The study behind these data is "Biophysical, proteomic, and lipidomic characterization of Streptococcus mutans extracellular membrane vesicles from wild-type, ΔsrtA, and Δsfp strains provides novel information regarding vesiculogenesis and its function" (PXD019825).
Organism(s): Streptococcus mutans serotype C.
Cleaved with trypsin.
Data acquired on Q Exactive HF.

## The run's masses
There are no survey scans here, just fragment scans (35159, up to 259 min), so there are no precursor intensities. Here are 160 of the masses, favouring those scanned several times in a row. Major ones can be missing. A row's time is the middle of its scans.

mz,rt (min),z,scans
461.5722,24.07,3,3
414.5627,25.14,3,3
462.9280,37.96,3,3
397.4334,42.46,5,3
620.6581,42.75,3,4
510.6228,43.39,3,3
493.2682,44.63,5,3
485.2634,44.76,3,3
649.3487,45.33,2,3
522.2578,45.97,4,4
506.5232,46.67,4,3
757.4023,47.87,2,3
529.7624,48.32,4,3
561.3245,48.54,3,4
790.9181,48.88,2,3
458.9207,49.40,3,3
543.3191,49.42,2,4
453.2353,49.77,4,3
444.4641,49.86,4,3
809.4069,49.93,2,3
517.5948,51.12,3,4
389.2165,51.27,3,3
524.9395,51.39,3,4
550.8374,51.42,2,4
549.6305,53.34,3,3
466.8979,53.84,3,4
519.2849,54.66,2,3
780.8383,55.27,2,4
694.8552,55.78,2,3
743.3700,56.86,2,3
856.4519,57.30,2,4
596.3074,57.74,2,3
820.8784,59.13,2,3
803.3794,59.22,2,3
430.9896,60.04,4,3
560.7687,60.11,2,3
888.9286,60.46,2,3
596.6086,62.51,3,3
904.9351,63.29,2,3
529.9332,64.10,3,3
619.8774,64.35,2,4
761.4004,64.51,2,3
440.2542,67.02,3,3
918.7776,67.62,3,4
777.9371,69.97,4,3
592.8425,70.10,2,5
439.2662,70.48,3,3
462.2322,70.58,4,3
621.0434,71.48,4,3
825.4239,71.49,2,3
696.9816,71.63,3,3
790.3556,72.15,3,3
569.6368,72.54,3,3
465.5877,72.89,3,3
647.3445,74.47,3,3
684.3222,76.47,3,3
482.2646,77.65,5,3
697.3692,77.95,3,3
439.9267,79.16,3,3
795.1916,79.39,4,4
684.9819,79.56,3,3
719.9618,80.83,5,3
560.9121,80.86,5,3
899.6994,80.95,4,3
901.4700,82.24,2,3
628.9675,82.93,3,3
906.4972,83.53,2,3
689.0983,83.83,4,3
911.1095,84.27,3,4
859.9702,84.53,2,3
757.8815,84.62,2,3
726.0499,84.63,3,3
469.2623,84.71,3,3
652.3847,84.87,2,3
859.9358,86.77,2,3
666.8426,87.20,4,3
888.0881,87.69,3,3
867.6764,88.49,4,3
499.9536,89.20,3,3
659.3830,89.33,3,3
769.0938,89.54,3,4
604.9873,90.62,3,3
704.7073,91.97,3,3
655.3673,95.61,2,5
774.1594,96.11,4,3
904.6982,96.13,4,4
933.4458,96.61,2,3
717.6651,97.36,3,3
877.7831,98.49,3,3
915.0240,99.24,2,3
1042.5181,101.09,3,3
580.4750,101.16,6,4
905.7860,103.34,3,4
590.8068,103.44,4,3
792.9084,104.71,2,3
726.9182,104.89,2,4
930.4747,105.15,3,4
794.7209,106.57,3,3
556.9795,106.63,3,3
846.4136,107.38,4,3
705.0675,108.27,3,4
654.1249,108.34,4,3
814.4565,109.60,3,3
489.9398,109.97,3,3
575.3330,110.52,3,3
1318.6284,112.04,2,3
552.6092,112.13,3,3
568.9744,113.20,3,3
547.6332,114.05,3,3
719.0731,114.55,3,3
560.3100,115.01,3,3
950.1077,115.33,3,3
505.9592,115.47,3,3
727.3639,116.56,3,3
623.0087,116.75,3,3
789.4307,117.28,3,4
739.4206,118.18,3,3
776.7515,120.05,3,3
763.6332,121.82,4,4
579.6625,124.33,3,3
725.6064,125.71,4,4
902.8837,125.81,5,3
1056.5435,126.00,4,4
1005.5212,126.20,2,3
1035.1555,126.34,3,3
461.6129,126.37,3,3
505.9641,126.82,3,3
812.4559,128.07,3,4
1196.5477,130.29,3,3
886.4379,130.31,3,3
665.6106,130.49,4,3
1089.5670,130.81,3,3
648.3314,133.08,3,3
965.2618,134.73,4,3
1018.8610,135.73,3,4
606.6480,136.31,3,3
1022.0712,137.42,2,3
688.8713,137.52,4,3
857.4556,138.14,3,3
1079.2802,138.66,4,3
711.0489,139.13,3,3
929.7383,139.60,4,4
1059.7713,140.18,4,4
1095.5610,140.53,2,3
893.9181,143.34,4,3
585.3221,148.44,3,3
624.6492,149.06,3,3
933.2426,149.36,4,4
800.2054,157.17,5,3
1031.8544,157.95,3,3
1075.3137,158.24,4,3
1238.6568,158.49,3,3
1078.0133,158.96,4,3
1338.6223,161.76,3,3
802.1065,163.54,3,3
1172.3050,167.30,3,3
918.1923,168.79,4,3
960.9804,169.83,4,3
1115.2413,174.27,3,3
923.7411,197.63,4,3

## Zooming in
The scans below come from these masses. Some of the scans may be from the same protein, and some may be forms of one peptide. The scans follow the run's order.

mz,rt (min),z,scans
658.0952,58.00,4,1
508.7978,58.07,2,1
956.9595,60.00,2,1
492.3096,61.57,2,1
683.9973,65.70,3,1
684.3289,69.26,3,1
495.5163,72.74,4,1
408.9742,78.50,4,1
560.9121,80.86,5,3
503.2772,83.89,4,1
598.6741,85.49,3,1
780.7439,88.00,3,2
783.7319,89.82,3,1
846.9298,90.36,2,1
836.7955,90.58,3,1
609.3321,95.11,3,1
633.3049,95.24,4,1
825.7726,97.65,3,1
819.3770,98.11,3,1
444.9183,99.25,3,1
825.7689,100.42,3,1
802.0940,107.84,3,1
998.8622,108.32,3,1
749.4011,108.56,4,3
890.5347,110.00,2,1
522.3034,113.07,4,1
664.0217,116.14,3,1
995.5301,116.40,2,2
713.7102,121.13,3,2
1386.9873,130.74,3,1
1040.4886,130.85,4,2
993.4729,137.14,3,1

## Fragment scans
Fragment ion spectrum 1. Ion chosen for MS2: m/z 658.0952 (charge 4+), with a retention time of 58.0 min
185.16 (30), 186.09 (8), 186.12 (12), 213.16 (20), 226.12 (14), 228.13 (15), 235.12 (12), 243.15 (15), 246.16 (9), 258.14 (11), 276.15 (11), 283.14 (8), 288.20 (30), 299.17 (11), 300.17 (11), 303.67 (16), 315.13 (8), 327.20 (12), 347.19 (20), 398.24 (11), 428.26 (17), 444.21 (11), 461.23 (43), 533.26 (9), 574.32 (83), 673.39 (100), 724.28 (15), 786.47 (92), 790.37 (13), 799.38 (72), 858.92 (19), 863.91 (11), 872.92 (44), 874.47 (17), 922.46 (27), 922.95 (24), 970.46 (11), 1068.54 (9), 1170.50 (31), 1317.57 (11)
Matched peaks: 276.15 (y2 +EK) | 347.19 (y3 +A) | 461.23 (y4 +N) | 574.32 (y5 +I) | 673.39 (y6 +V) | 786.47 (y7 +I) | 186.12 (b2 +GK) | 300.17 (b3 +N) | 428.26 (b4 +K) | 874.47 (b8) | 799.38 (b15(2+)) | 533.26 (b15(3+)) | 872.92 (b16(2+) +F) | 258.14 (y2-H2O) | 444.21 (y4-NH3) | 283.14 (b3-NH3) | 790.37 (b15-H2O(2+)) | 863.91 (b16-H2O(2+)) | 185.16 (internal-VI-CO) | 186.09 (internal-NA) | 213.16 (internal-VI) | 228.13 (internal-IN) | 235.12 (internal-PH) | 243.15 (internal-KN) | 299.17 (internal-INA) | 315.13 (internal-NAE) | 327.20 (internal-KPT) | 398.24 (internal-VINA)
Peptide call: GKNKPTFTPHTDTGDFVIVINAEK (99%)
Protein: Large ribosomal subunit protein uL13 (rplM, A0AAX1K2P0)

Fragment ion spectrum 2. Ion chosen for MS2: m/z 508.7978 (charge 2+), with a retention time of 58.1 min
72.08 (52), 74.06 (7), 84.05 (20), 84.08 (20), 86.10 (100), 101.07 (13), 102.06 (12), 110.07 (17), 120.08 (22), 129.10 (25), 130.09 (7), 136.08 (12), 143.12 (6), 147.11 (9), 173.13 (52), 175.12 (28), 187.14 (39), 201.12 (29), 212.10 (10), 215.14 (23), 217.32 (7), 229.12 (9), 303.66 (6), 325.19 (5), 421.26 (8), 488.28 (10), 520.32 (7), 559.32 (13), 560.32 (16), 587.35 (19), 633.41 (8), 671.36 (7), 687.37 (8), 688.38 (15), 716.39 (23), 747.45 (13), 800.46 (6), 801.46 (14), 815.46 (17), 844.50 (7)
Matched peaks: 175.12 (y1 +R) | 488.28 (y4 +ALE) | 587.35 (y5 +V) | 716.39 (y6 +E) | 815.46 (y7 +V) | 201.12 (b2 +SL) | 173.13 (a2) | 229.12 (internal-VE) | 72.08 (imm(V)) | 84.05 (imm(E-H2O)) | 86.10 (imm(L/I)) | 102.06 (imm(E))
Peptide call: SLVEVALER as its M+1 isotope (90%)
Protein: ATP synthase subunit delta (atpH, P95786)
Looks chimeric with: ATPNLVVFR, 2+, precursor 508.80. Ions: 421.26 (y3) | 520.32 (y4) | 633.41 (y5) | 747.45 (y6)

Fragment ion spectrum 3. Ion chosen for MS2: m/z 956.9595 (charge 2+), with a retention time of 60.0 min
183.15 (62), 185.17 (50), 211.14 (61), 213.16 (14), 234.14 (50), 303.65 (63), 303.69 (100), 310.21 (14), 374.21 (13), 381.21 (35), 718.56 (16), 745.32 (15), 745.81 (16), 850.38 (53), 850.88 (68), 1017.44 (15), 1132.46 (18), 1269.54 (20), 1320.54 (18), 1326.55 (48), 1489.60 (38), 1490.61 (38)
Matched peaks: 234.14 (y2 +SK) | 381.21 (y3 +F) | 1017.44 (y8) | 1132.46 (y9 +D) | 1269.54 (y10 +H) | 1326.55 (y11 +G) | 1489.60 (y12 +Y) | 745.32 (y12(2+)) | 850.38 (y14(2+) +PI) | 213.16 (b2 +VL) | 310.21 (b3 +P) | 185.17 (a2) | 183.15 (internal-LP-CO) | 211.14 (internal-LP) | 374.21 (internal-PIY) | 850.88 (y14(2+) iso1) | 1490.61 (y12 iso1)
Peptide call: VLPIYGHDQDTYEFSK as its M+1 isotope (99%)
Protein: MBL fold metallo-hydrolase (IGS65_006335, A0AAX1K0V8)

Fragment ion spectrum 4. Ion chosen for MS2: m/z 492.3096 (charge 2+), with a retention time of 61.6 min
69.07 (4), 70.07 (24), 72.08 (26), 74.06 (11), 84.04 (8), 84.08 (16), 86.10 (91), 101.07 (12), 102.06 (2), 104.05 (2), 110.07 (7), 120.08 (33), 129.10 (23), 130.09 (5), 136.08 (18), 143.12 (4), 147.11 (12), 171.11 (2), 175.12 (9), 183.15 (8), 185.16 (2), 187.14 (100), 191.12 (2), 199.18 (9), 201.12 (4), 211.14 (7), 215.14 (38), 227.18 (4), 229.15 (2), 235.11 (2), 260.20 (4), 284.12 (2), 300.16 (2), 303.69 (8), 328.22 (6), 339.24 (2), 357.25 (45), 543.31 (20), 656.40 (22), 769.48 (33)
Matched peaks: 147.11 (y1 +K) | 260.20 (y2 +L) | 357.25 (y3 +P) | 543.31 (y5 +GE) | 656.40 (y6 +L) | 769.48 (y7 +L) | 215.14 (b2 +TL) | 328.22 (b3 +L) | 129.10 (y1-H2O) | 130.09 (y1-NH3) | 339.24 (y3-H2O) | 74.06 (a1) | 187.14 (a2) | 143.12 (internal-LG-CO) | 171.11 (internal-LG) | 183.15 (internal-PL-CO) | 199.18 (internal-LL-CO) | 211.14 (internal-PL) | 227.18 (internal-LL) | 284.12 (internal-GEP) | 300.16 (internal-LGE) | 70.07 (imm(P)) | 84.04 (imm(E-H2O)) | 84.08 (imm(K-NH3)) | 86.10 (imm(L/I)) | 102.06 (imm(E))
Peptide call: TLLLGEPLK (99%)
Protein: APC family permease (IGS65_007290, A0AAX1K164)

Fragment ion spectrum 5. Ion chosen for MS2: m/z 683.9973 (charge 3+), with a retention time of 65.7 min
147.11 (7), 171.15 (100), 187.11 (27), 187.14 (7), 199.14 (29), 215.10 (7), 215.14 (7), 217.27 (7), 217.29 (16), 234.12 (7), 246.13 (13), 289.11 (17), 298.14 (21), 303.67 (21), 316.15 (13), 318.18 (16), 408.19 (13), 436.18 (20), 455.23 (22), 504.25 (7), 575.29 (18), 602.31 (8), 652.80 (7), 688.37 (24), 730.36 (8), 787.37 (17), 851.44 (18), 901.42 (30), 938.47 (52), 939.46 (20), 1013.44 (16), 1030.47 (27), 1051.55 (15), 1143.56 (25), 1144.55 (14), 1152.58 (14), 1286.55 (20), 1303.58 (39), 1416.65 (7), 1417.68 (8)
Matched peaks: 147.11 (y1 +K) | 318.18 (y3 +NG) | 455.23 (y4 +H) | 602.31 (y5 +F) | 730.36 (y7 +GA) | 787.37 (y8 +G) | 901.42 (y9 +N) | 1030.47 (y10 +E) | 1143.56 (y11 +L) | 1303.58 (y12 +C[Carbamidomethyl]) | 1416.65 (y13 +L) | 199.14 (b2 +VV) | 187.11 (y2-NH3) | 1013.44 (y10-NH3) | 1286.55 (y12-NH3) | 171.15 (a2) | 289.11 (internal-SSN) | 436.18 (internal-SSNF)
Peptide call: VVSSNFLC[Carbamidomethyl]LENGGAFHNGK (99%)
Protein: Putative gluconeogenesis factor (IGS65_001805, A0AAX1K403)

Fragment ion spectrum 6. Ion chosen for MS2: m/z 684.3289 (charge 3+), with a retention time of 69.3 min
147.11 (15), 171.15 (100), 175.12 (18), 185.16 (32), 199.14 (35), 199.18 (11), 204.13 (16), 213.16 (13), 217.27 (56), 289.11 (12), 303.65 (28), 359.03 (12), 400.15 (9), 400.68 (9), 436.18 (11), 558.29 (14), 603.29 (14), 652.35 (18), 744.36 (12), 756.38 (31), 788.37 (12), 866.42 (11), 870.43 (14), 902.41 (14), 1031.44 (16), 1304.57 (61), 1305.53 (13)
Compared with scan 5, the neutral mass is about 0.99 Da heavier. The peaks in common include that scan's b2 and y1. Shifted by that mass: scan 5's y8 to 788.37, y9 to 902.41, y12 to 1304.57.
Matched peaks: 147.11 (y1 +K) | 204.13 (y2 +G) | 603.29 (y5 +FHN[Deamidated]) | 788.37 (y8 +GGA) | 902.41 (y9 +N) | 1031.44 (y10 +E) | 1304.57 (y12 +C[Carbamidomethyl]L) | 199.14 (b2 +VV) | 171.15 (a2) | 436.18 (internal-SSNF)
Peptide call: VVSSNFLC[Carbamidomethyl]LENGGAFHN[Deamidated]GK (90%)
Protein: Putative gluconeogenesis factor (IGS65_001805, A0AAX1K403)

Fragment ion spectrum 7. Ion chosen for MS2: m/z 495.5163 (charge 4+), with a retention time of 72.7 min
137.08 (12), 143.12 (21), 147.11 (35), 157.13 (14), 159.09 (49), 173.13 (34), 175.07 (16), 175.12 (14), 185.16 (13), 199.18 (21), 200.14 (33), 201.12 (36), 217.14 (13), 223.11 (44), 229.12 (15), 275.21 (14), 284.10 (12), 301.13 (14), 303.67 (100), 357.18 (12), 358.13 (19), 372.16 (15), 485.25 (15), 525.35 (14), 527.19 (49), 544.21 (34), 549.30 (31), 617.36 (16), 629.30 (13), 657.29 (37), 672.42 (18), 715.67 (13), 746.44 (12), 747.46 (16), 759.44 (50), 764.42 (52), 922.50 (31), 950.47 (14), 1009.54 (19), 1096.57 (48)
Matched peaks: 147.11 (y1 +K) | 275.21 (y2 +K) | 525.35 (y4 +HL) | 672.42 (y5 +F) | 759.44 (y6 +S) | 922.50 (y7 +Y) | 1009.54 (y8 +S) | 1096.57 (y9 +S) | 301.13 (b2 +WN) | 544.21 (b4 +QD) | 657.29 (b5 +I) | 284.10 (b2-NH3) | 527.19 (b4-NH3) | 629.30 (a5) | 173.13 (internal-IS-CO) | 175.07 (internal-SS) | 201.12 (internal-IS) | 229.12 (internal-DI) | 357.18 (internal-QDI) | 358.13 (internal-NQD) | 372.16 (internal-SFH) | 485.25 (internal-SFHL) | 159.09 (imm(W))
Peptide call: WNQDIIISSYSFHLKK (99%)
Protein: APC family permease (IGS65_007290, A0AAX1K164)

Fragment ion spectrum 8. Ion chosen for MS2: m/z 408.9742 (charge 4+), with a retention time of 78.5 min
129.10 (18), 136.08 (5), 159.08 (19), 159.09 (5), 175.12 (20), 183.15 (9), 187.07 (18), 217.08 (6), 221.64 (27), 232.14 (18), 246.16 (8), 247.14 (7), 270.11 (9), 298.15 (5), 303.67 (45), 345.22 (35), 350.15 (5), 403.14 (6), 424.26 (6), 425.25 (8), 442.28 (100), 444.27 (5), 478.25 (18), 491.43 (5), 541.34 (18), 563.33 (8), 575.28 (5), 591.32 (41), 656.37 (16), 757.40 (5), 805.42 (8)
Matched peaks: 175.12 (y1 +R) | 232.14 (y2 +G) | 345.22 (y3 +L) | 442.28 (y4 +P) | 221.64 (y4(2+)) | 541.34 (y5 +V) | 656.37 (y6 +D) | 478.25 (b3 +KWY) | 591.32 (b4 +I) | 805.42 (b6 +VD) | 424.26 (y4-H2O) | 425.25 (y4-NH3) | 298.15 (b2-NH3) | 563.33 (a4) | 159.08 (internal-DA-CO) | 187.07 (internal-DA) | 217.08 (internal-TD) | 350.15 (internal-WY) | 403.14 (internal-DATD) | 136.08 (imm(Y)) | 159.09 (imm(W))
Peptide call: KWYIVDATDVPLGR (99%)
Protein: Large ribosomal subunit protein uL13 (rplM, A0AAX1K2P0)

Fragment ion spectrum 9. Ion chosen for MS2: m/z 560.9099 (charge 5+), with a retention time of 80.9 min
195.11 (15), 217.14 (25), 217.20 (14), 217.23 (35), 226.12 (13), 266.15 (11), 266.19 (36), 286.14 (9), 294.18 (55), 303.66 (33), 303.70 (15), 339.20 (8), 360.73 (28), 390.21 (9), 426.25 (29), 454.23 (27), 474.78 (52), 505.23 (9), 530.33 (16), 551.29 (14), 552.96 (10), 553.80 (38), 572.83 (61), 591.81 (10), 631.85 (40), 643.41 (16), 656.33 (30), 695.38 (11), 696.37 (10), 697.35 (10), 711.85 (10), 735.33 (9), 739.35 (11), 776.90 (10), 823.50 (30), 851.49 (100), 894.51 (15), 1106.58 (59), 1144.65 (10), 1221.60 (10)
Matched peaks: 530.33 (y4) | 643.41 (y5 +L) | 894.51 (y7 +NH) | 1106.58 (y9 +PD) | 553.80 (y9(2+)) | 1221.60 (y10 +D) | 696.37 (y12(2+) +GI) | 552.96 (y15(3+) +PPA) | 360.73 (b6(2+)) | 851.49 (b7 +M) | 426.25 (b7(2+)) | 474.78 (b8(2+) +P) | 1144.65 (b10 +PV) | 572.83 (b10(2+)) | 823.50 (a7) | 195.11 (internal-PP) | 226.12 (internal-PAG) | 286.14 (internal-GID) | 294.18 (internal-PPV) | 454.23 (internal-PAGID)
Peptide call: RLVLTHMPPVPPAGIDPDNHLEILR (90%)
Protein: MBL fold metallo-hydrolase (IGS65_006335, A0AAX1K0V8)

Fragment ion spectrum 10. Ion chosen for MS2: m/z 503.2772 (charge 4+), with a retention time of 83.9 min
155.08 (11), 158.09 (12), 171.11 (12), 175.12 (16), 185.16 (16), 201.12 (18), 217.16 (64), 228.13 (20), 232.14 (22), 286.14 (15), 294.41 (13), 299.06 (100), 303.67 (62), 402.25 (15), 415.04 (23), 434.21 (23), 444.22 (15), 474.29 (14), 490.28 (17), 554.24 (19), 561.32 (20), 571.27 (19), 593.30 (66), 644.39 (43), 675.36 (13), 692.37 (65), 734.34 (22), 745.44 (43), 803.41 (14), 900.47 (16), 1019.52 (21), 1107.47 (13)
Matched peaks: 474.29 (y4) | 644.39 (y6 +GI) | 745.44 (y7 +T) | 228.13 (b2 +VQ) | 593.30 (b5 +VEH) | 1019.52 (b9) | 286.14 (internal-GID)
Peptide call: VQVEHPVTEFVTGIDIVK (90%)
Protein: Biotin carboxylase (accC, Q8DSN9)

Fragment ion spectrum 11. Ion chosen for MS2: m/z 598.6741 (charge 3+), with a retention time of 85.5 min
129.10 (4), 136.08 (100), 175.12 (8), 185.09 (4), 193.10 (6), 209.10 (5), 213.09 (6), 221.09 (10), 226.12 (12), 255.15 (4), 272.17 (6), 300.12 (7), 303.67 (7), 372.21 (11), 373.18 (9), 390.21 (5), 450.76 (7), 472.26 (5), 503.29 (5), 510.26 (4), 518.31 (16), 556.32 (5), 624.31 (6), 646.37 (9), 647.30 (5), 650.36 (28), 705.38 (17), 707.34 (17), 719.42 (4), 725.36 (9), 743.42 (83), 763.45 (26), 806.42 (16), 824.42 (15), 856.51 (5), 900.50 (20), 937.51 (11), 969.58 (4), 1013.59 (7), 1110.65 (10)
Matched peaks: 175.12 (y1 +R) | 272.17 (y2 +P) | 518.31 (y4 +FV) | 646.37 (y5 +Q) | 743.42 (y6 +P) | 372.21 (y6(2+)) | 969.58 (y8 +LI) | 209.10 (b2 +AH) | 624.31 (b6) | 725.36 (b7 +T) | 824.42 (b8 +V) | 937.51 (b9 +L) | 255.15 (y2-NH3) | 707.34 (b7-H2O) | 806.42 (b8-H2O) | 226.12 (internal-PQ) | 373.18 (internal-PQF) | 472.26 (internal-PQFV)
Peptide call: AHNSTLTVLIPQFVPR as its M+1 isotope (99%)
Protein: APC family permease (IGS65_007290, A0AAX1K164)

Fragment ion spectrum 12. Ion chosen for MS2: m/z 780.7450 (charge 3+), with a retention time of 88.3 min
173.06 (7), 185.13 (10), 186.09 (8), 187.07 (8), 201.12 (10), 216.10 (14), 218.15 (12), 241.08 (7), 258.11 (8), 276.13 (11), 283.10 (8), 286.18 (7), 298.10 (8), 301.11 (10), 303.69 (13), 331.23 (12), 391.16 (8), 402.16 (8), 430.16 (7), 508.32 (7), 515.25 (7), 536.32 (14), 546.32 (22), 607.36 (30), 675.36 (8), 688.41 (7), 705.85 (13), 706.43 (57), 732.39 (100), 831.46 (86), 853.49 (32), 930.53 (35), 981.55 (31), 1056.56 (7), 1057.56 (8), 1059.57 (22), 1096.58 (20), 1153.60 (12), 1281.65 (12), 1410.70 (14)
Matched peaks: 218.15 (y2 +AK) | 331.23 (y3 +I) | 546.32 (y5 +SQ) | 675.36 (y6 +E) | 732.39 (y7 +G) | 831.46 (y8 +V) | 930.53 (y9 +V) | 1059.57 (y10 +E) | 185.13 (b2 +AL) | 286.18 (b3 +T) | 536.32 (b5 +LH) | 607.36 (b6 +A) | 706.43 (b7 +V) | 853.49 (b8 +F) | 981.55 (b9 +Q) | 1096.58 (b10 +D) | 1153.60 (b11 +G) | 1281.65 (b12 +Q) | 1410.70 (b13 +E) | 705.85 (b13(2+)) | 201.12 (y2-NH3) | 688.41 (b7-H2O) | 508.32 (a5) | 173.06 (internal-DG) | 186.09 (internal-GQ) | 187.07 (internal-GE) | 216.10 (internal-SQ) | 258.11 (internal-QE) | 276.13 (internal-FQ) | 301.11 (internal-QDG) | 391.16 (internal-FQD) | 402.16 (internal-GESQ) | 430.16 (internal-DGQE)
Peptide call: ALTLHAVFQDGQEVVGESQIAK (99%)
Protein: Putative gluconeogenesis factor (IGS65_001805, A0AAX1K403)

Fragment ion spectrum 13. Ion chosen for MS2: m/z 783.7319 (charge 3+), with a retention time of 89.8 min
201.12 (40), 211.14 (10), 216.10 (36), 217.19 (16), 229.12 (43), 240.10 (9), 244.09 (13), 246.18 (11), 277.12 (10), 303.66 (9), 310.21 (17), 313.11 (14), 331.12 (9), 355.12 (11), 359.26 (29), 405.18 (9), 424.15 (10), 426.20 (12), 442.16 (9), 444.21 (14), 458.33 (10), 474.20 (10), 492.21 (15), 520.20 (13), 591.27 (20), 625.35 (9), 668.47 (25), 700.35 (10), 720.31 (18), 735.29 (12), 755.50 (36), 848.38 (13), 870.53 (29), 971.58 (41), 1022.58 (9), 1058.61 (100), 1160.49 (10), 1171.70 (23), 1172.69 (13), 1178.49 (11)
Matched peaks: 246.18 (y2 +VK) | 359.26 (y3 +L) | 458.33 (y4 +V) | 668.47 (y6 +PL) | 755.50 (y7 +S) | 870.53 (y8 +D) | 971.58 (y9 +T) | 1058.61 (y10 +S) | 1171.70 (y11 +I) | 229.12 (b2 +VE) | 444.21 (b4 +SQ) | 591.27 (b5 +F) | 848.38 (b7 +EQ) | 1178.49 (b10 +DSQ) | 426.20 (b4-H2O) | 1160.49 (b10-H2O) | 201.12 (a2) | 211.14 (internal-PL) | 216.10 (internal-SQ) | 244.09 (internal-QD) | 277.12 (internal-FE) | 310.21 (internal-PLV) | 313.11 (internal-QDS-H2O) | 331.12 (internal-QDS) | 405.18 (internal-QFE) | 492.21 (internal-ESQF) | 520.20 (internal-FEQD)
Peptide call: VESQFEQDSQISTDSPLVLVK (99%)
Protein: LytTR family transcriptional regulator DNA-binding domain-containing protein (IGS65_005710, A0AAX1K1C5)

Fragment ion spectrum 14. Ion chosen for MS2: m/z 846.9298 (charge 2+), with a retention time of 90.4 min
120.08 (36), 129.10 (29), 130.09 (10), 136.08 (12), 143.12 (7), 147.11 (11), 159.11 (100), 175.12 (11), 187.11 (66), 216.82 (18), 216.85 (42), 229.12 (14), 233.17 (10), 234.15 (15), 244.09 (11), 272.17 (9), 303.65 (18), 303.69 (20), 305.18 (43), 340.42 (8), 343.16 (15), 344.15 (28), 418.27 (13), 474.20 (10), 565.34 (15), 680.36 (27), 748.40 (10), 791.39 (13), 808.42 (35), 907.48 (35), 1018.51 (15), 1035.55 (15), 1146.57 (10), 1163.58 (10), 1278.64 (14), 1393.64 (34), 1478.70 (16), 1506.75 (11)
Matched peaks: 147.11 (y1 +K) | 234.15 (y2 +S) | 305.18 (y3 +A) | 418.27 (y4 +L) | 565.34 (y5 +F) | 680.36 (y6 +D) | 808.42 (y7 +Q) | 907.48 (y8 +V) | 1035.55 (y9 +Q) | 1163.58 (y10 +Q) | 1278.64 (y11 +D) | 1393.64 (y12 +D) | 1506.75 (y13 +L) | 187.11 (b2 +SV) | 129.10 (y1-H2O) | 130.09 (y1-NH3) | 791.39 (y7-NH3) | 1018.51 (y9-NH3) | 1146.57 (y10-NH3) | 159.11 (a2) | 229.12 (internal-LD) | 244.09 (internal-DQ) | 343.16 (internal-VQD) | 344.15 (internal-LDD) | 120.08 (imm(F))
Peptide call: SVLDDQQVQDFLASK (99%)
Protein: ATP synthase subunit delta (atpH, P95786)

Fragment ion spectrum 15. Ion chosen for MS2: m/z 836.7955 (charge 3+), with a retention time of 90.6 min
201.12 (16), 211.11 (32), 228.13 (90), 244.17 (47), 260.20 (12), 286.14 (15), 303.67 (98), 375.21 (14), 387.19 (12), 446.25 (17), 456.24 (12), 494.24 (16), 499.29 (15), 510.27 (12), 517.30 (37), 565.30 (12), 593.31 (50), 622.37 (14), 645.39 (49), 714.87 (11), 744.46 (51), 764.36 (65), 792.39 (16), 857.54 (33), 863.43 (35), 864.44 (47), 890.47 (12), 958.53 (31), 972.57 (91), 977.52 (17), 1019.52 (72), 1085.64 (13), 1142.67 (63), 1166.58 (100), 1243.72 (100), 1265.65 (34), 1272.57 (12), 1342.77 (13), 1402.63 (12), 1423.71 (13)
Compared with scan 10, the neutral mass is about 498.28 Da heavier. Recurring here: that scan's b2, b5 and b9. Moved by the same mass: scan 10's y4 to 972.57 (y8 here), y6 to 1142.67 (y10 here), y7 to 1243.72 (y11 here).
Matched peaks: 260.20 (y2 +IK) | 517.30 (y4 +EQ) | 645.39 (y5 +K) | 744.46 (y6 +V) | 857.54 (y7 +I) | 972.57 (y8 +D) | 1085.64 (y9 +I) | 1142.67 (y10 +G) | 1243.72 (y11 +T) | 622.37 (y11(2+)) | 1342.77 (y12 +V) | 958.53 (y17(2+)) | 228.13 (b2 +VQ) | 456.24 (b4 +VE) | 593.31 (b5 +H) | 890.47 (b8 +PVT) | 1019.52 (b9 +E) | 510.27 (b9(2+)) | 1166.58 (b10 +F) | 1265.65 (b11 +V) | 1423.71 (b13 +TG) | 499.29 (y4-H2O) | 211.11 (b2-NH3) | 201.12 (internal-VT) | 286.14 (internal-GID)
Peptide call: VQVEHPVTEFVTGIDIVKEQIK (99%)
Protein: Biotin carboxylase (accC, Q8DSN9)
Looks chimeric with: NHELAQAVIQMGSSSDYTVVMPK, 3+, precursor 835.74. Ions: 244.17 (y2) | 375.21 (y3) | 494.24 (b4) | 764.36 (b7) | 863.43 (b8)

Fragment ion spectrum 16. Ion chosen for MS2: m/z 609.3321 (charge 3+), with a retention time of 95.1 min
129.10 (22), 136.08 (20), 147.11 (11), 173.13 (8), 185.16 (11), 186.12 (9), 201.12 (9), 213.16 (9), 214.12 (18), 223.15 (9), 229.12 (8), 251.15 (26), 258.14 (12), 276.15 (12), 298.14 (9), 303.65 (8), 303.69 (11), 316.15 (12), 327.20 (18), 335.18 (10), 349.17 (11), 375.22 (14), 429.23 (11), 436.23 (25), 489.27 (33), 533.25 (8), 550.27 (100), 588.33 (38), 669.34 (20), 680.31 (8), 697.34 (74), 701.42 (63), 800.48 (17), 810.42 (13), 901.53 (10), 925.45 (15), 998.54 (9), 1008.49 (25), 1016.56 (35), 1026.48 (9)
Matched peaks: 147.11 (y1 +K) | 276.15 (y2 +E) | 375.22 (y3 +V) | 489.27 (y4 +N) | 588.33 (y5 +V) | 701.42 (y6 +L) | 800.48 (y7 +V) | 901.53 (y8 +T) | 1016.56 (y9 +D) | 251.15 (b2 +HL) | 436.23 (b4 +GQ) | 550.27 (b5 +N) | 697.34 (b6 +F) | 349.17 (b6(2+)) | 810.42 (b7 +I) | 925.45 (b8 +D) | 129.10 (y1-H2O) | 258.14 (y2-H2O) | 533.25 (b5-NH3) | 680.31 (b6-NH3) | 1008.49 (b9-H2O) | 223.15 (a2) | 669.34 (a6) | 173.13 (internal-TV-CO) | 185.16 (internal-VL-CO) | 186.12 (internal-VN-CO) | 201.12 (internal-TV) | 213.16 (internal-VL) | 214.12 (internal-VN) | 229.12 (internal-ID) | 298.14 (internal-DTV-H2O) | 316.15 (internal-DTV) | 327.20 (internal-LVN) | 429.23 (internal-IDTV)
Peptide call: HLGQNFIDTVLVNVEK (99%)
Protein: Putative gluconeogenesis factor (IGS65_001805, A0AAX1K403)

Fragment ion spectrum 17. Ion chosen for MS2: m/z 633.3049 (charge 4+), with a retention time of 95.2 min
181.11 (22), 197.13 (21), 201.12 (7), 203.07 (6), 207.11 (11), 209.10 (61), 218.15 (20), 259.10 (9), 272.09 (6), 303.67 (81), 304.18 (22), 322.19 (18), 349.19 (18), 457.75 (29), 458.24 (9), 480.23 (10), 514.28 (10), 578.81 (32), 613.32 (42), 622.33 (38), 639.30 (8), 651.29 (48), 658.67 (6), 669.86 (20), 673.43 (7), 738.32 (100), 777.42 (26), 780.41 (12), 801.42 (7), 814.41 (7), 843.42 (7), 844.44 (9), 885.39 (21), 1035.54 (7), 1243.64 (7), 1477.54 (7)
Matched peaks: 218.15 (y2 +AK) | 349.19 (y3 +M) | 480.23 (y4 +M) | 651.29 (y6 +GN) | 738.32 (y7 +S) | 885.39 (y8 +F) | 209.10 (b2 +HA) | 322.19 (b3 +L) | 777.42 (b7) | 457.75 (b8(2+) +H) | 578.81 (b10(2+) +LE) | 1243.64 (b11 +S) | 622.33 (b11(2+)) | 201.12 (y2-NH3) | 304.18 (b3-H2O) | 613.32 (b11-H2O(2+)) | 669.86 (b12-H2O(2+)) | 814.41 (b15-H2O(2+)) | 181.11 (a2) | 203.07 (internal-SD) | 259.10 (internal-SGN)
Peptide call: HALINLDHLESLSDSFSGNMMAK (99%)
Protein: LytTR family transcriptional regulator DNA-binding domain-containing protein (IGS65_005710, A0AAX1K1C5)

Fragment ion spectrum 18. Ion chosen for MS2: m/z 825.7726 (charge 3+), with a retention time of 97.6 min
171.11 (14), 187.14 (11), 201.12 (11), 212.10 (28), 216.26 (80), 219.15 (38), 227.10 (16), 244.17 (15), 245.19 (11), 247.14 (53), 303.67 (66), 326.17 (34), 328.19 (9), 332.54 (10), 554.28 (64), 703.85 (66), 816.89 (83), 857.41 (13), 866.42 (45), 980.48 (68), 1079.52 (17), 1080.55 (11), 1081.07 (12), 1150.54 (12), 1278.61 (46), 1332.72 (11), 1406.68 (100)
Matched peaks: 245.19 (y2 +LI) | 247.14 (b2 +VF) | 1079.52 (b10) | 1278.61 (b12 +AQ) | 1406.68 (b13 +Q) | 703.85 (b13(2+)) | 816.89 (b15(2+) +PE) | 866.42 (b16(2+) +V) | 980.48 (b18(2+) +LD) | 857.41 (b16-H2O(2+)) | 219.15 (a2) | 171.11 (internal-GL) | 227.10 (internal-PE) | 326.17 (internal-PEV) | 328.19 (internal-VLD) | 554.28 (internal-PEVLD)
Peptide call: VFVGSE[Methyl]HTHAAQQPEVLDITGLI (30%)
Protein: Large ribosomal subunit protein uL13 (rplM, A0AAX1K2P0), if the peptide is right

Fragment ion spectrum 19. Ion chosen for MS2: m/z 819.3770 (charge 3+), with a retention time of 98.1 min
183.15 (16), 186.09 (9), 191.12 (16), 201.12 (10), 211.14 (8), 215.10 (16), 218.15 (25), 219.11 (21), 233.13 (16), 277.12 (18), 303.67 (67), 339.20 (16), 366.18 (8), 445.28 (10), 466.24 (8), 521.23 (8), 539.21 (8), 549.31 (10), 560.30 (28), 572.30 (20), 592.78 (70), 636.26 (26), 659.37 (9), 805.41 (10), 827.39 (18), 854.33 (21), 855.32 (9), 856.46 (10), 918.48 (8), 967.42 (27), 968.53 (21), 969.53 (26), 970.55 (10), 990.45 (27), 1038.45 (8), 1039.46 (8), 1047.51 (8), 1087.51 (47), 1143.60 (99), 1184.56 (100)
Matched peaks: 218.15 (y2 +AK) | 549.31 (y5 +SMI) | 827.39 (y7 +YD) | 990.45 (y8 +Y) | 1087.51 (y9 +P) | 1184.56 (y10 +P) | 592.78 (y10(2+)) | 215.10 (b2 +VD) | 201.12 (y2-NH3) | 539.21 (internal-PYYD) | 636.26 (internal-PPYYD)
Peptide call: VDSAMYNNYTIPPYYDSMIAK (90%)
Protein: Biotin carboxylase (accC, Q8DSN9)

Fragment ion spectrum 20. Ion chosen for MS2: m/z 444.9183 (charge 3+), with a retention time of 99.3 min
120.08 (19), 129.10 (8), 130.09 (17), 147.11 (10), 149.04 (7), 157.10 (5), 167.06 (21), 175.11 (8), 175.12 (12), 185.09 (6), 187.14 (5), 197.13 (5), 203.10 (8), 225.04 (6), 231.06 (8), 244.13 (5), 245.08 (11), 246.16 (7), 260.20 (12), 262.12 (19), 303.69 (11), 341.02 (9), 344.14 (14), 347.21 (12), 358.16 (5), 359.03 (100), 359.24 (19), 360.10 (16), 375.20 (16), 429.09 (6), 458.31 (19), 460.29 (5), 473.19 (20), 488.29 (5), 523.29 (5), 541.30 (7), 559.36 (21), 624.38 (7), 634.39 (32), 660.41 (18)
Matched peaks: 147.11 (y1 +K) | 260.20 (y2 +I) | 187.14 (y3(2+) +I) | 634.39 (y6 +GGF) | 344.14 (b3 +IDD) | 473.19 (b4 +E) | 129.10 (y1-H2O) | 130.09 (y1-NH3) | 262.12 (internal-GGF) | 358.16 (internal-DEI) | 360.10 (internal-DDE) | 375.20 (internal-IGGF) | 120.08 (imm(F))
Peptide call: IDDEIIGGFIIK (99%)
Protein: ATP synthase subunit delta (atpH, P95786)
Looks chimeric with: TTLTAAITTVLAR, 3+, precursor 444.60. Ions: 203.10 (b2) | 246.16 (y2) | 359.24 (y3) | 458.31 (y4) | 559.36 (y5) | 660.41 (y6)

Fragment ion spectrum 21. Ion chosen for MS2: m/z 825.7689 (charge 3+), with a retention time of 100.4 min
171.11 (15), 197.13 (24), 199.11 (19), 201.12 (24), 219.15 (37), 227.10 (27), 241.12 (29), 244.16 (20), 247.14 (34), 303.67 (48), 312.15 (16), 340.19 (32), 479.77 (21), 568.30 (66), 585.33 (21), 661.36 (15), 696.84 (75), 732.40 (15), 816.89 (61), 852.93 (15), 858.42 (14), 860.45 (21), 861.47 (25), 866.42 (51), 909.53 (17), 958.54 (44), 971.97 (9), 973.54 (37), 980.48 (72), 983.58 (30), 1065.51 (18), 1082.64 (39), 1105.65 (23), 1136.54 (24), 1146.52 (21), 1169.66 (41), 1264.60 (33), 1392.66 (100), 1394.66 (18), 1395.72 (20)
Matched peaks: 860.45 (y16(2+)) | 247.14 (b2 +VF) | 1065.51 (b10) | 1136.54 (b11 +A) | 1264.60 (b12 +Q) | 1392.66 (b13 +Q) | 696.84 (b13(2+)) | 816.89 (b15(2+) +PE[Methyl]) | 866.42 (b16(2+) +V) | 980.48 (b18(2+) +LD) | 971.97 (b18-NH3(2+)) | 219.15 (a2) | 171.11 (internal-GL) | 241.12 (internal-PE[Methyl]) | 340.19 (internal-PE[Methyl]V) | 568.30 (internal-PE[Methyl]VLD)
Peptide call: VFVGSEHTHAAQQPE[Methyl]VLDITGLI (40%)
Protein: Large ribosomal subunit protein uL13 (rplM, A0AAX1K2P0), if the peptide is right

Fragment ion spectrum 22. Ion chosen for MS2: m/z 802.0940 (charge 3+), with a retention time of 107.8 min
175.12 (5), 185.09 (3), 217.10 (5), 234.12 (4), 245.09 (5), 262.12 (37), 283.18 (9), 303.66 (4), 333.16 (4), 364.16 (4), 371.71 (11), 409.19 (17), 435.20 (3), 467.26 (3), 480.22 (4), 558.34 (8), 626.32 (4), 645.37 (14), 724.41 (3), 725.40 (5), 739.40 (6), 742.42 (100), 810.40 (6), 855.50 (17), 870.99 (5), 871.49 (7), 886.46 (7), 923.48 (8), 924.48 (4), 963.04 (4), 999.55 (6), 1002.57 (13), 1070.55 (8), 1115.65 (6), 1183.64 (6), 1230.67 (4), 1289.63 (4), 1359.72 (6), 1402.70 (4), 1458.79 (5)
Matched peaks: 175.12 (y1 +R) | 558.34 (y6) | 645.37 (y7 +S) | 742.42 (y8 +P) | 371.71 (y8(2+)) | 855.50 (y9 +L) | 1002.57 (y10 +F) | 1115.65 (y11 +L) | 1230.67 (y12 +D) | 1359.72 (y13 +E) | 1458.79 (y14 +V) | 870.99 (y17(2+) +PGK) | 963.04 (y19(2+) +PS) | 262.12 (b2 +FN) | 409.19 (b3 +F) | 480.22 (b4 +A) | 1289.63 (b12) | 1402.70 (b13 +L) | 724.41 (y8-H2O) | 725.40 (y8-NH3) | 245.09 (b2-NH3) | 234.12 (a2) | 185.09 (internal-PS) | 283.18 (internal-PGK) | 333.16 (internal-NFA) | 467.26 (internal-PSPGK) | 626.32 (internal-PGKVED) | 871.49 (y17(2+) iso1)
Peptide call: FNFAPSPGKVEDLFLPSGGVGLR (99%)
Protein: Biotin carboxylase (accC, Q8DSN9)

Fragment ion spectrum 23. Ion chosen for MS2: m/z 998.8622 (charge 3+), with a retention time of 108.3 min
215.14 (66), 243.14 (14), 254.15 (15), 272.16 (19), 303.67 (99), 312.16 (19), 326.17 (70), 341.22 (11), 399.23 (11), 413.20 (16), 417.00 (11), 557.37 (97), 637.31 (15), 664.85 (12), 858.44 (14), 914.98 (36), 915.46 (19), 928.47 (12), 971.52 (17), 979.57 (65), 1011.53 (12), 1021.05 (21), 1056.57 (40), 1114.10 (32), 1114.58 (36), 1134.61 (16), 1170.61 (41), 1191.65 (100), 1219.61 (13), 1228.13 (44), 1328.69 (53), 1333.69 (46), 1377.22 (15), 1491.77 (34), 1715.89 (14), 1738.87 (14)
Matched peaks: 557.37 (y5) | 979.57 (y9) | 1191.65 (y11 +PD) | 1328.69 (y12 +H) | 664.85 (y12(2+)) | 1491.77 (y13 +Y) | 1715.89 (y15 +SH) | 858.44 (y15(2+)) | 914.98 (y16(2+) +I) | 971.52 (y17(2+) +I) | 1021.05 (y18(2+) +V) | 1056.57 (y19(2+) +A) | 1114.10 (y20(2+) +D) | 1170.61 (y21(2+) +L) | 1228.13 (y22(2+) +D) | 243.14 (b2 +EI) | 1219.61 (b22(2+)) | 312.16 (b3-H2O) | 637.31 (b6-H2O) | 215.14 (a2) | 326.17 (internal-PLD) | 413.20 (internal-SPLD)
Peptide call: EISPLDLDAVIISHYHPDHVADLGVLR (99%)
Protein: MBL fold metallo-hydrolase (IGS65_006335, A0AAX1K0V8)

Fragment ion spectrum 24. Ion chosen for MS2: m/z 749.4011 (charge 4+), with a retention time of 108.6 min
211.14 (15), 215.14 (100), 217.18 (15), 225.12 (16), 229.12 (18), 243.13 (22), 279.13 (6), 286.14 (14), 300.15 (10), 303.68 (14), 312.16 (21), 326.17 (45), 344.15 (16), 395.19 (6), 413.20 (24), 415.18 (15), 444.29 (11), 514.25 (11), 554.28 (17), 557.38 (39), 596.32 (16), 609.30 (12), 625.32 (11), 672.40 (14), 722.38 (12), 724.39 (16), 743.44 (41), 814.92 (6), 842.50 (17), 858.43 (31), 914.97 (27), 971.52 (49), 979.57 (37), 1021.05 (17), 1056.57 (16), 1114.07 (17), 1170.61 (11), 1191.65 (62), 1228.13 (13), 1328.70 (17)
Same neutral mass as scan 23, in a different charge state and at about the same time. The peaks in common include that scan's y12, y15(2+), y16(2+), y17(2+), y18(2+), y19(2+), y21(2+) and y22(2+).
Matched peaks: 444.29 (y4) | 557.38 (y5 +L) | 672.40 (y6 +D) | 743.44 (y7 +A) | 842.50 (y8 +V) | 979.57 (y9 +H) | 1191.65 (y11 +PD) | 596.32 (y11(2+)) | 1328.70 (y12 +H) | 814.92 (y14(2+) +HY) | 858.43 (y15(2+) +S) | 914.97 (y16(2+) +I) | 971.52 (y17(2+) +I) | 1021.05 (y18(2+) +V) | 1056.57 (y19(2+) +A) | 1114.07 (y20(2+) +D) | 1170.61 (y21(2+) +L) | 1228.13 (y22(2+) +D) | 243.13 (b2 +EI) | 225.12 (b2-H2O) | 312.16 (b3-H2O) | 215.14 (a2) | 211.14 (internal-PL) | 229.12 (internal-LD) | 286.14 (internal-DAV) | 300.15 (internal-LDA) | 326.17 (internal-PLD) | 344.15 (internal-DLD) | 413.20 (internal-SPLD) | 415.18 (internal-DLDA) | 554.28 (internal-PLDLD) | 625.32 (internal-PLDLDA)
Peptide call: EISPLDLDAVIISHYHPDHVADLGVLR (99%)
Protein: MBL fold metallo-hydrolase (IGS65_006335, A0AAX1K0V8)

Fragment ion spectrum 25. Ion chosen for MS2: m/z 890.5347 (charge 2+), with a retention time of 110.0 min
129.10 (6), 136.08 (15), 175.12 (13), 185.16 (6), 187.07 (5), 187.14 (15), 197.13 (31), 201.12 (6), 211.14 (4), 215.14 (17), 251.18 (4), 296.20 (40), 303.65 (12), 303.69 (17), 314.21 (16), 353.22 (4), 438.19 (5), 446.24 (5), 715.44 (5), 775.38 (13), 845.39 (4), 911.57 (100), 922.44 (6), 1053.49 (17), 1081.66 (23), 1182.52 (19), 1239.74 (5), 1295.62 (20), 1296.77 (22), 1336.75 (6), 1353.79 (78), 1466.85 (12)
Matched peaks: 175.12 (y1 +R) | 715.44 (y6) | 911.57 (y8 +PV) | 1081.66 (y10 +GI) | 1239.74 (y12 +GT) | 1296.77 (y13 +G) | 1353.79 (y14 +G) | 1466.85 (y15 +I) | 215.14 (b2 +IT) | 314.21 (b3 +V) | 1336.75 (y14-NH3) | 197.13 (b2-H2O) | 296.20 (b3-H2O) | 187.14 (a2) | 201.12 (internal-TV) | 211.14 (internal-IP)
Peptide call: ITVIGGGTGIPVILNSLR (99%)
Protein: Putative gluconeogenesis factor (IGS65_001805, A0AAX1K403)

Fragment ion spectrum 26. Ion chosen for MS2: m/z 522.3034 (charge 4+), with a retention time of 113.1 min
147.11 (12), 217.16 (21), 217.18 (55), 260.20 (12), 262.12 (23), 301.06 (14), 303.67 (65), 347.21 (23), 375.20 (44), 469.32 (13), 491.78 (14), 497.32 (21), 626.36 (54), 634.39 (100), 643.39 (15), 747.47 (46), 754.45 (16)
Relative to scan 20, this peptide measures about 753.45 Da heavier. The peaks in common include that scan's y1, y2 and y6.
Matched peaks: 147.11 (y1 +K) | 260.20 (y2 +I) | 634.39 (y6) | 747.47 (y7 +I) | 497.32 (b4) | 626.36 (b5 +E) | 754.45 (b6 +K) | 491.78 (b8(2+) +ID) | 469.32 (a4) | 262.12 (internal-GGF) | 375.20 (internal-IGGF)
Peptide call: RNLIEKIDDEIIGGFIIK (90%)
Protein: ATP synthase subunit delta (atpH, P95786)

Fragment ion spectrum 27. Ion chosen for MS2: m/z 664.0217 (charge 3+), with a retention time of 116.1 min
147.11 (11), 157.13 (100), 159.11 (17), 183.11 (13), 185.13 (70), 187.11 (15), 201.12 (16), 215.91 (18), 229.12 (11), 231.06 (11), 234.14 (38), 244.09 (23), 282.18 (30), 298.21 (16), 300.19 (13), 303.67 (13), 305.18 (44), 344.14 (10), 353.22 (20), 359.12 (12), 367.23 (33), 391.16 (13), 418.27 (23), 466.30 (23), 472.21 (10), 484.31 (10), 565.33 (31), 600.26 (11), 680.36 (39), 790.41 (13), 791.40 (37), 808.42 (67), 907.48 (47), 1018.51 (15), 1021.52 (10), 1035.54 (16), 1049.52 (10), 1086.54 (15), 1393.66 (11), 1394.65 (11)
Against scan 14, the neutral mass is about 297.20 Da heavier. The peaks in common include that scan's y3, y4, y5, y6, y7, y8, y9 and y12. Moved by the same mass: that scan's b2 to 484.31 (b5 here).
Matched peaks: 147.11 (y1 +K) | 234.14 (y2 +S) | 305.18 (y3 +A) | 418.27 (y4 +L) | 565.33 (y5 +F) | 680.36 (y6 +D) | 808.42 (y7 +Q) | 907.48 (y8 +V) | 1035.54 (y9 +Q) | 1393.66 (y12 +DDQ) | 185.13 (b2 +AI) | 298.21 (b3 +L) | 484.31 (b5 +SV) | 201.12 (y4-NH3(2+)) | 790.41 (y7-H2O) | 791.40 (y7-NH3) | 1018.51 (y9-NH3) | 367.23 (b4-H2O) | 466.30 (b5-H2O) | 157.13 (a2) | 159.11 (internal-SV-CO) | 187.11 (internal-SV) | 229.12 (internal-LD) | 231.06 (internal-DD) | 244.09 (internal-DQ) | 282.18 (internal-LSV-H2O) | 300.19 (internal-LSV) | 344.14 (internal-LDD) | 359.12 (internal-DDQ) | 391.16 (internal-QDF) | 472.21 (internal-LDDQ)
Peptide call: AILSVLDDQQVQDFLASK (99%)
Protein: ATP synthase subunit delta (atpH, P95786)

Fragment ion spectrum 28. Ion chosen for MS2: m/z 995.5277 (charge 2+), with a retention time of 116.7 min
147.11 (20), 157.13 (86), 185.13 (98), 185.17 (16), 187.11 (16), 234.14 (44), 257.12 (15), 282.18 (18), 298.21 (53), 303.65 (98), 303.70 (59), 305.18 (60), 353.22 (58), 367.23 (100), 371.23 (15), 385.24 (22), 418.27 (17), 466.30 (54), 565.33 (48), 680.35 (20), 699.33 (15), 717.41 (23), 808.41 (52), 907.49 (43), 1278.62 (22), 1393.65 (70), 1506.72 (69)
The same neutral mass as scan 27, in a different charge state. The peaks in common include scan 27's y2, y3, y4, y5, y6, y7, y8 and y12.
Matched peaks: 147.11 (y1 +K) | 234.14 (y2 +S) | 305.18 (y3 +A) | 418.27 (y4 +L) | 565.33 (y5 +F) | 680.35 (y6 +D) | 808.41 (y7 +Q) | 907.49 (y8 +V) | 1278.62 (y11 +DQQ) | 1393.65 (y12 +D) | 1506.72 (y13 +L) | 185.13 (b2 +AI) | 298.21 (b3 +L) | 385.24 (b4 +S) | 367.23 (b4-H2O) | 466.30 (b5-H2O) | 157.13 (a2) | 187.11 (internal-SV) | 257.12 (internal-QQ)
Peptide call: AILSVLDDQQVQDFLASK (99%)
Protein: ATP synthase subunit delta (atpH, P95786)

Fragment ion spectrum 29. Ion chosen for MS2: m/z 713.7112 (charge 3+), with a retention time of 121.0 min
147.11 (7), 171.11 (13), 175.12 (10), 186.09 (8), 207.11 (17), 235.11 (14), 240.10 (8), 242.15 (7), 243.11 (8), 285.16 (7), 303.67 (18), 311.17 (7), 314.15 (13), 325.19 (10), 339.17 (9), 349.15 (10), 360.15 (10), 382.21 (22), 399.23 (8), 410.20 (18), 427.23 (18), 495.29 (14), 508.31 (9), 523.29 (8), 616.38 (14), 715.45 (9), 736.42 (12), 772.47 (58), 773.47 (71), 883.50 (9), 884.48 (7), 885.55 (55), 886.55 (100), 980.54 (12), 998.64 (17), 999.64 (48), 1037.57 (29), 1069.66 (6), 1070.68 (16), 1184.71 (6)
Matched peaks: 147.11 (y1 +K) | 508.31 (y4 +TFI) | 736.42 (y6 +DI) | 980.54 (y8 +PF) | 1037.57 (y9 +G) | 235.11 (b2 +AY) | 349.15 (b3 +N) | 207.11 (a2)
Peptide call: AYNVNGLEQIGPFDITFIK (90%)
Protein: MBL fold metallo-hydrolase (IGS65_006335, A0AAX1K0V8)
Looks chimeric with: LGANAILGVSIAVAR, 2+, precursor 712.93. Ions: 171.11 (b2) | 175.12 (y1) | 242.15 (b3) | 427.23 (b5) | 616.38 (y6) | 772.47 (y8) | 885.55 (y9) | 998.64 (y10)

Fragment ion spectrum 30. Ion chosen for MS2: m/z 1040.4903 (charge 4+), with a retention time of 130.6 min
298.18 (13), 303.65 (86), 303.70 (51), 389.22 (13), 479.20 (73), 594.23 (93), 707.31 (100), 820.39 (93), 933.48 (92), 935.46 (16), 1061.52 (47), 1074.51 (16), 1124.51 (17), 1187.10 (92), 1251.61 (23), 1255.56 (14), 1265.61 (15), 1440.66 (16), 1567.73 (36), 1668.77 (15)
Matched peaks: 479.20 (y4) | 594.23 (y5 +D) | 707.31 (y6 +I) | 820.39 (y7 +L) | 933.48 (y8 +L) | 1265.61 (y11 +GFQ) | 298.18 (b3-H2O) | 389.22 (internal-PYK)
Peptide call: LTTLGC[Carbamidomethyl]WGAYPYKDEGTTSYLLTGEDGFQLLIDC[Carbamidomethyl]GSR as its M+1 isotope (60%)
Protein: MBL fold metallo-hydrolase (IGS65_006335, A0AAX1K0V8), if the peptide is right

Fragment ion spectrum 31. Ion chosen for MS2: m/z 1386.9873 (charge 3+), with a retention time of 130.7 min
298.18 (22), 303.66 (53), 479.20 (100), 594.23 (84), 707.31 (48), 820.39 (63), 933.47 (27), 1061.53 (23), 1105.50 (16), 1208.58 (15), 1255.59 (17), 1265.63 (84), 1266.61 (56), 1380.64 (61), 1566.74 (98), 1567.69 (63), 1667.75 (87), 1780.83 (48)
Matched peaks: 479.20 (y4) | 594.23 (y5 +D) | 707.31 (y6 +I) | 820.39 (y7 +L) | 933.47 (y8 +L) | 1061.53 (y9 +Q) | 1208.58 (y10 +F) | 1265.63 (y11 +G) | 1380.64 (y12 +D) | 1566.74 (y14 +GE) | 1667.75 (y15 +T) | 1780.83 (y16 +L) | 1266.61 (y23(2+)) | 298.18 (b3-H2O) | 1105.50 (b10-H2O)
Peptide call: LTTLGC[Carbamidomethyl]WGAYPYKDEGTTSYLLTGEDGFQLLIDC[Carbamidomethyl]GSR as its M+1 isotope (90%)
Protein: MBL fold metallo-hydrolase (IGS65_006335, A0AAX1K0V8)

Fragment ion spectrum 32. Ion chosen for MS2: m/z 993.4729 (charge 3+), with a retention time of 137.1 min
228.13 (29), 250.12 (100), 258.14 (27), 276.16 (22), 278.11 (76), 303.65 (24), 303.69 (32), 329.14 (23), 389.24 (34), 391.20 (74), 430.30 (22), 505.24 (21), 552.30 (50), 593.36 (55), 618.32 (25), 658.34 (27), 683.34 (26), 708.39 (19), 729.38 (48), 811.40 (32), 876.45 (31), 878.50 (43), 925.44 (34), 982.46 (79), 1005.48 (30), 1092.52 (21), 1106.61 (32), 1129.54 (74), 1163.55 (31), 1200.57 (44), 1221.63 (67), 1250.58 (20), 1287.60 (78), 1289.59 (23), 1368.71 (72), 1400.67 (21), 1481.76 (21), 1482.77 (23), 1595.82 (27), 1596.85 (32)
Matched peaks: 276.16 (y2 +EK) | 389.24 (y3 +L) | 552.30 (y4 +Y) | 683.34 (y5 +M) | 811.40 (y7 +GA) | 925.44 (y8 +N) | 982.46 (y9 +G) | 1129.54 (y10 +F) | 1200.57 (y11 +A) | 1287.60 (y12 +S) | 1400.67 (y13 +L) | 258.14 (b2 +KE) | 658.34 (b6) | 729.38 (b7 +A) | 876.45 (b8 +F) | 1005.48 (b9 +E) | 1092.52 (b10 +S) | 1163.55 (b11 +A) | 1250.58 (b12 +S) | 329.14 (internal-QEA)
Peptide call: KEDLTAAFESASQEALSAFGNGAMYLEK (99%)
Protein: Biotin carboxylase (accC, Q8DSN9)
Looks chimeric with: NYLNLFDIDGLDYGLIK, 2+, precursor 993.52. Ions: 278.11 (b2) | 391.20 (b3) | 430.30 (y4) | 505.24 (b4) | 593.36 (y5) | 618.32 (b5) | 708.39 (y6) | 878.50 (y8) | 1106.61 (y10) | 1221.63 (y11) | 1368.71 (y12) | 1595.82 (y14)

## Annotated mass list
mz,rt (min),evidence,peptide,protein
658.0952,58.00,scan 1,GKNKPTFTPHTDTGDFVIVINAEK,rplM
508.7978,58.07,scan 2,SLVEVALER as its M+1 isotope,atpH
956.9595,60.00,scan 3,VLPIYGHDQDTYEFSK as its M+1 isotope,MBL fold metallo-hydrolase (A0AAX1K0V8)
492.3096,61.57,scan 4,TLLLGEPLK,APC family permease (A0AAX1K164)
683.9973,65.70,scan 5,VVSSNFLC[Carbamidomethyl]LENGGAFHNGK,Putative gluconeogenesis factor (A0AAX1K403)
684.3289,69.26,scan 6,VVSSNFLC[Carbamidomethyl]LENGGAFHN[Deamidated]GK,Putative gluconeogenesis factor (A0AAX1K403)
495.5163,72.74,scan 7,WNQDIIISSYSFHLKK,APC family permease (A0AAX1K164)
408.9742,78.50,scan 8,KWYIVDATDVPLGR,rplM
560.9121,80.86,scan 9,RLVLTHMPPVPPAGIDPDNHLEILR,MBL fold metallo-hydrolase (A0AAX1K0V8)
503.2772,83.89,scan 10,VQVEHPVTEFVTGIDIVK,accC
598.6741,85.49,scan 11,AHNSTLTVLIPQFVPR as its M+1 isotope,APC family permease (A0AAX1K164)
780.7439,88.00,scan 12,ALTLHAVFQDGQEVVGESQIAK,Putative gluconeogenesis factor (A0AAX1K403)
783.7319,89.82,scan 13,VESQFEQDSQISTDSPLVLVK,LytTR family transcriptional regulator DNA-binding domain-containing protein (A0AAX1K1C5)
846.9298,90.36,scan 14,SVLDDQQVQDFLASK,atpH
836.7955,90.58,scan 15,VQVEHPVTEFVTGIDIVKEQIK,accC
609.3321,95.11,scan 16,HLGQNFIDTVLVNVEK,Putative gluconeogenesis factor (A0AAX1K403)
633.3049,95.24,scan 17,HALINLDHLESLSDSFSGNMMAK,LytTR family transcriptional regulator DNA-binding domain-containing protein (A0AAX1K1C5)
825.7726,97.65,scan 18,VFVGSE[Methyl]HTHAAQQPEVLDITGLI (only a guess),"rplM, if the peptide is right"
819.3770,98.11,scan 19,VDSAMYNNYTIPPYYDSMIAK,accC
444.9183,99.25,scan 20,IDDEIIGGFIIK,atpH
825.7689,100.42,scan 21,VFVGSEHTHAAQQPE[Methyl]VLDITGLI (only a guess),"rplM, if the peptide is right"
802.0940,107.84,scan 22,FNFAPSPGKVEDLFLPSGGVGLR,accC
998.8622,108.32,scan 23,EISPLDLDAVIISHYHPDHVADLGVLR,MBL fold metallo-hydrolase (A0AAX1K0V8)
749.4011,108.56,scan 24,EISPLDLDAVIISHYHPDHVADLGVLR,MBL fold metallo-hydrolase (A0AAX1K0V8)
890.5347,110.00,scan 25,ITVIGGGTGIPVILNSLR,Putative gluconeogenesis factor (A0AAX1K403)
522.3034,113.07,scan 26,RNLIEKIDDEIIGGFIIK,atpH
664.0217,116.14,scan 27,AILSVLDDQQVQDFLASK,atpH
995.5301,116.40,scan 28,AILSVLDDQQVQDFLASK,atpH
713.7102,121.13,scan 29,AYNVNGLEQIGPFDITFIK,MBL fold metallo-hydrolase (A0AAX1K0V8)
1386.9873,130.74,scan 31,LTTLGC[Carbamidomethyl]WGAYPYKDEGTTSYLLTGEDGFQLLIDC[Carbamidomethyl]GSR as its M+1 isotope,MBL fold metallo-hydrolase (A0AAX1K0V8)
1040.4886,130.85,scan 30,LTTLGC[Carbamidomethyl]WGAYPYKDEGTTSYLLTGEDGFQLLIDC[Carbamidomethyl]GSR as its M+1 isotope (uncertain),"MBL fold metallo-hydrolase (A0AAX1K0V8), if the peptide is right"
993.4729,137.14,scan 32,KEDLTAAFESASQEALSAFGNGAMYLEK,accC

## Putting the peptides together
- Scans 1 and 8: 2 peptides of Large ribosomal subunit protein uL13 (rplM, A0AAX1K2P0). These scans cover residues 16-29 and 40-63 of its 148 residues. Scans 18 and 21 may belong here too.
- Scans 2, 14, 20, 26, 27 and 28: 5 peptides of ATP synthase subunit delta (atpH, P95786). These scans cover residues 15-23, 35-52 and 139-156 of its 178 residues.
- Scans 3, 9, 23, 24, 29 and 31: 5 peptides of MBL fold metallo-hydrolase (IGS65_006335, A0AAX1K0V8). These scans cover residues 3-39, 47-73, 88-103, 114-132 and 208-232 of its 258 residues. Scan 30 may belong here too.
- Scans 4, 7 and 11: 3 peptides of APC family permease (IGS65_007290, A0AAX1K164). These scans cover residues 7-15, 563-578 and 599-614 of its 614 residues.
- Scans 5, 6, 12, 16 and 25: 4 peptides of Putative gluconeogenesis factor (IGS65_001805, A0AAX1K403). These scans cover residues 6-23, 130-151, 245-260 and 292-310 of its 325 residues.
- Scans 10, 15, 19, 22 and 32: 5 peptides of Biotin carboxylase (accC, Q8DSN9). These scans cover residues 174-201, 294-315 and 347-390 of its 456 residues.
- Scans 13 and 17: 2 peptides of LytTR family transcriptional regulator DNA-binding domain-containing protein (IGS65_005710, A0AAX1K1C5). These scans cover residues 2-22 and 107-129 of its 152 residues.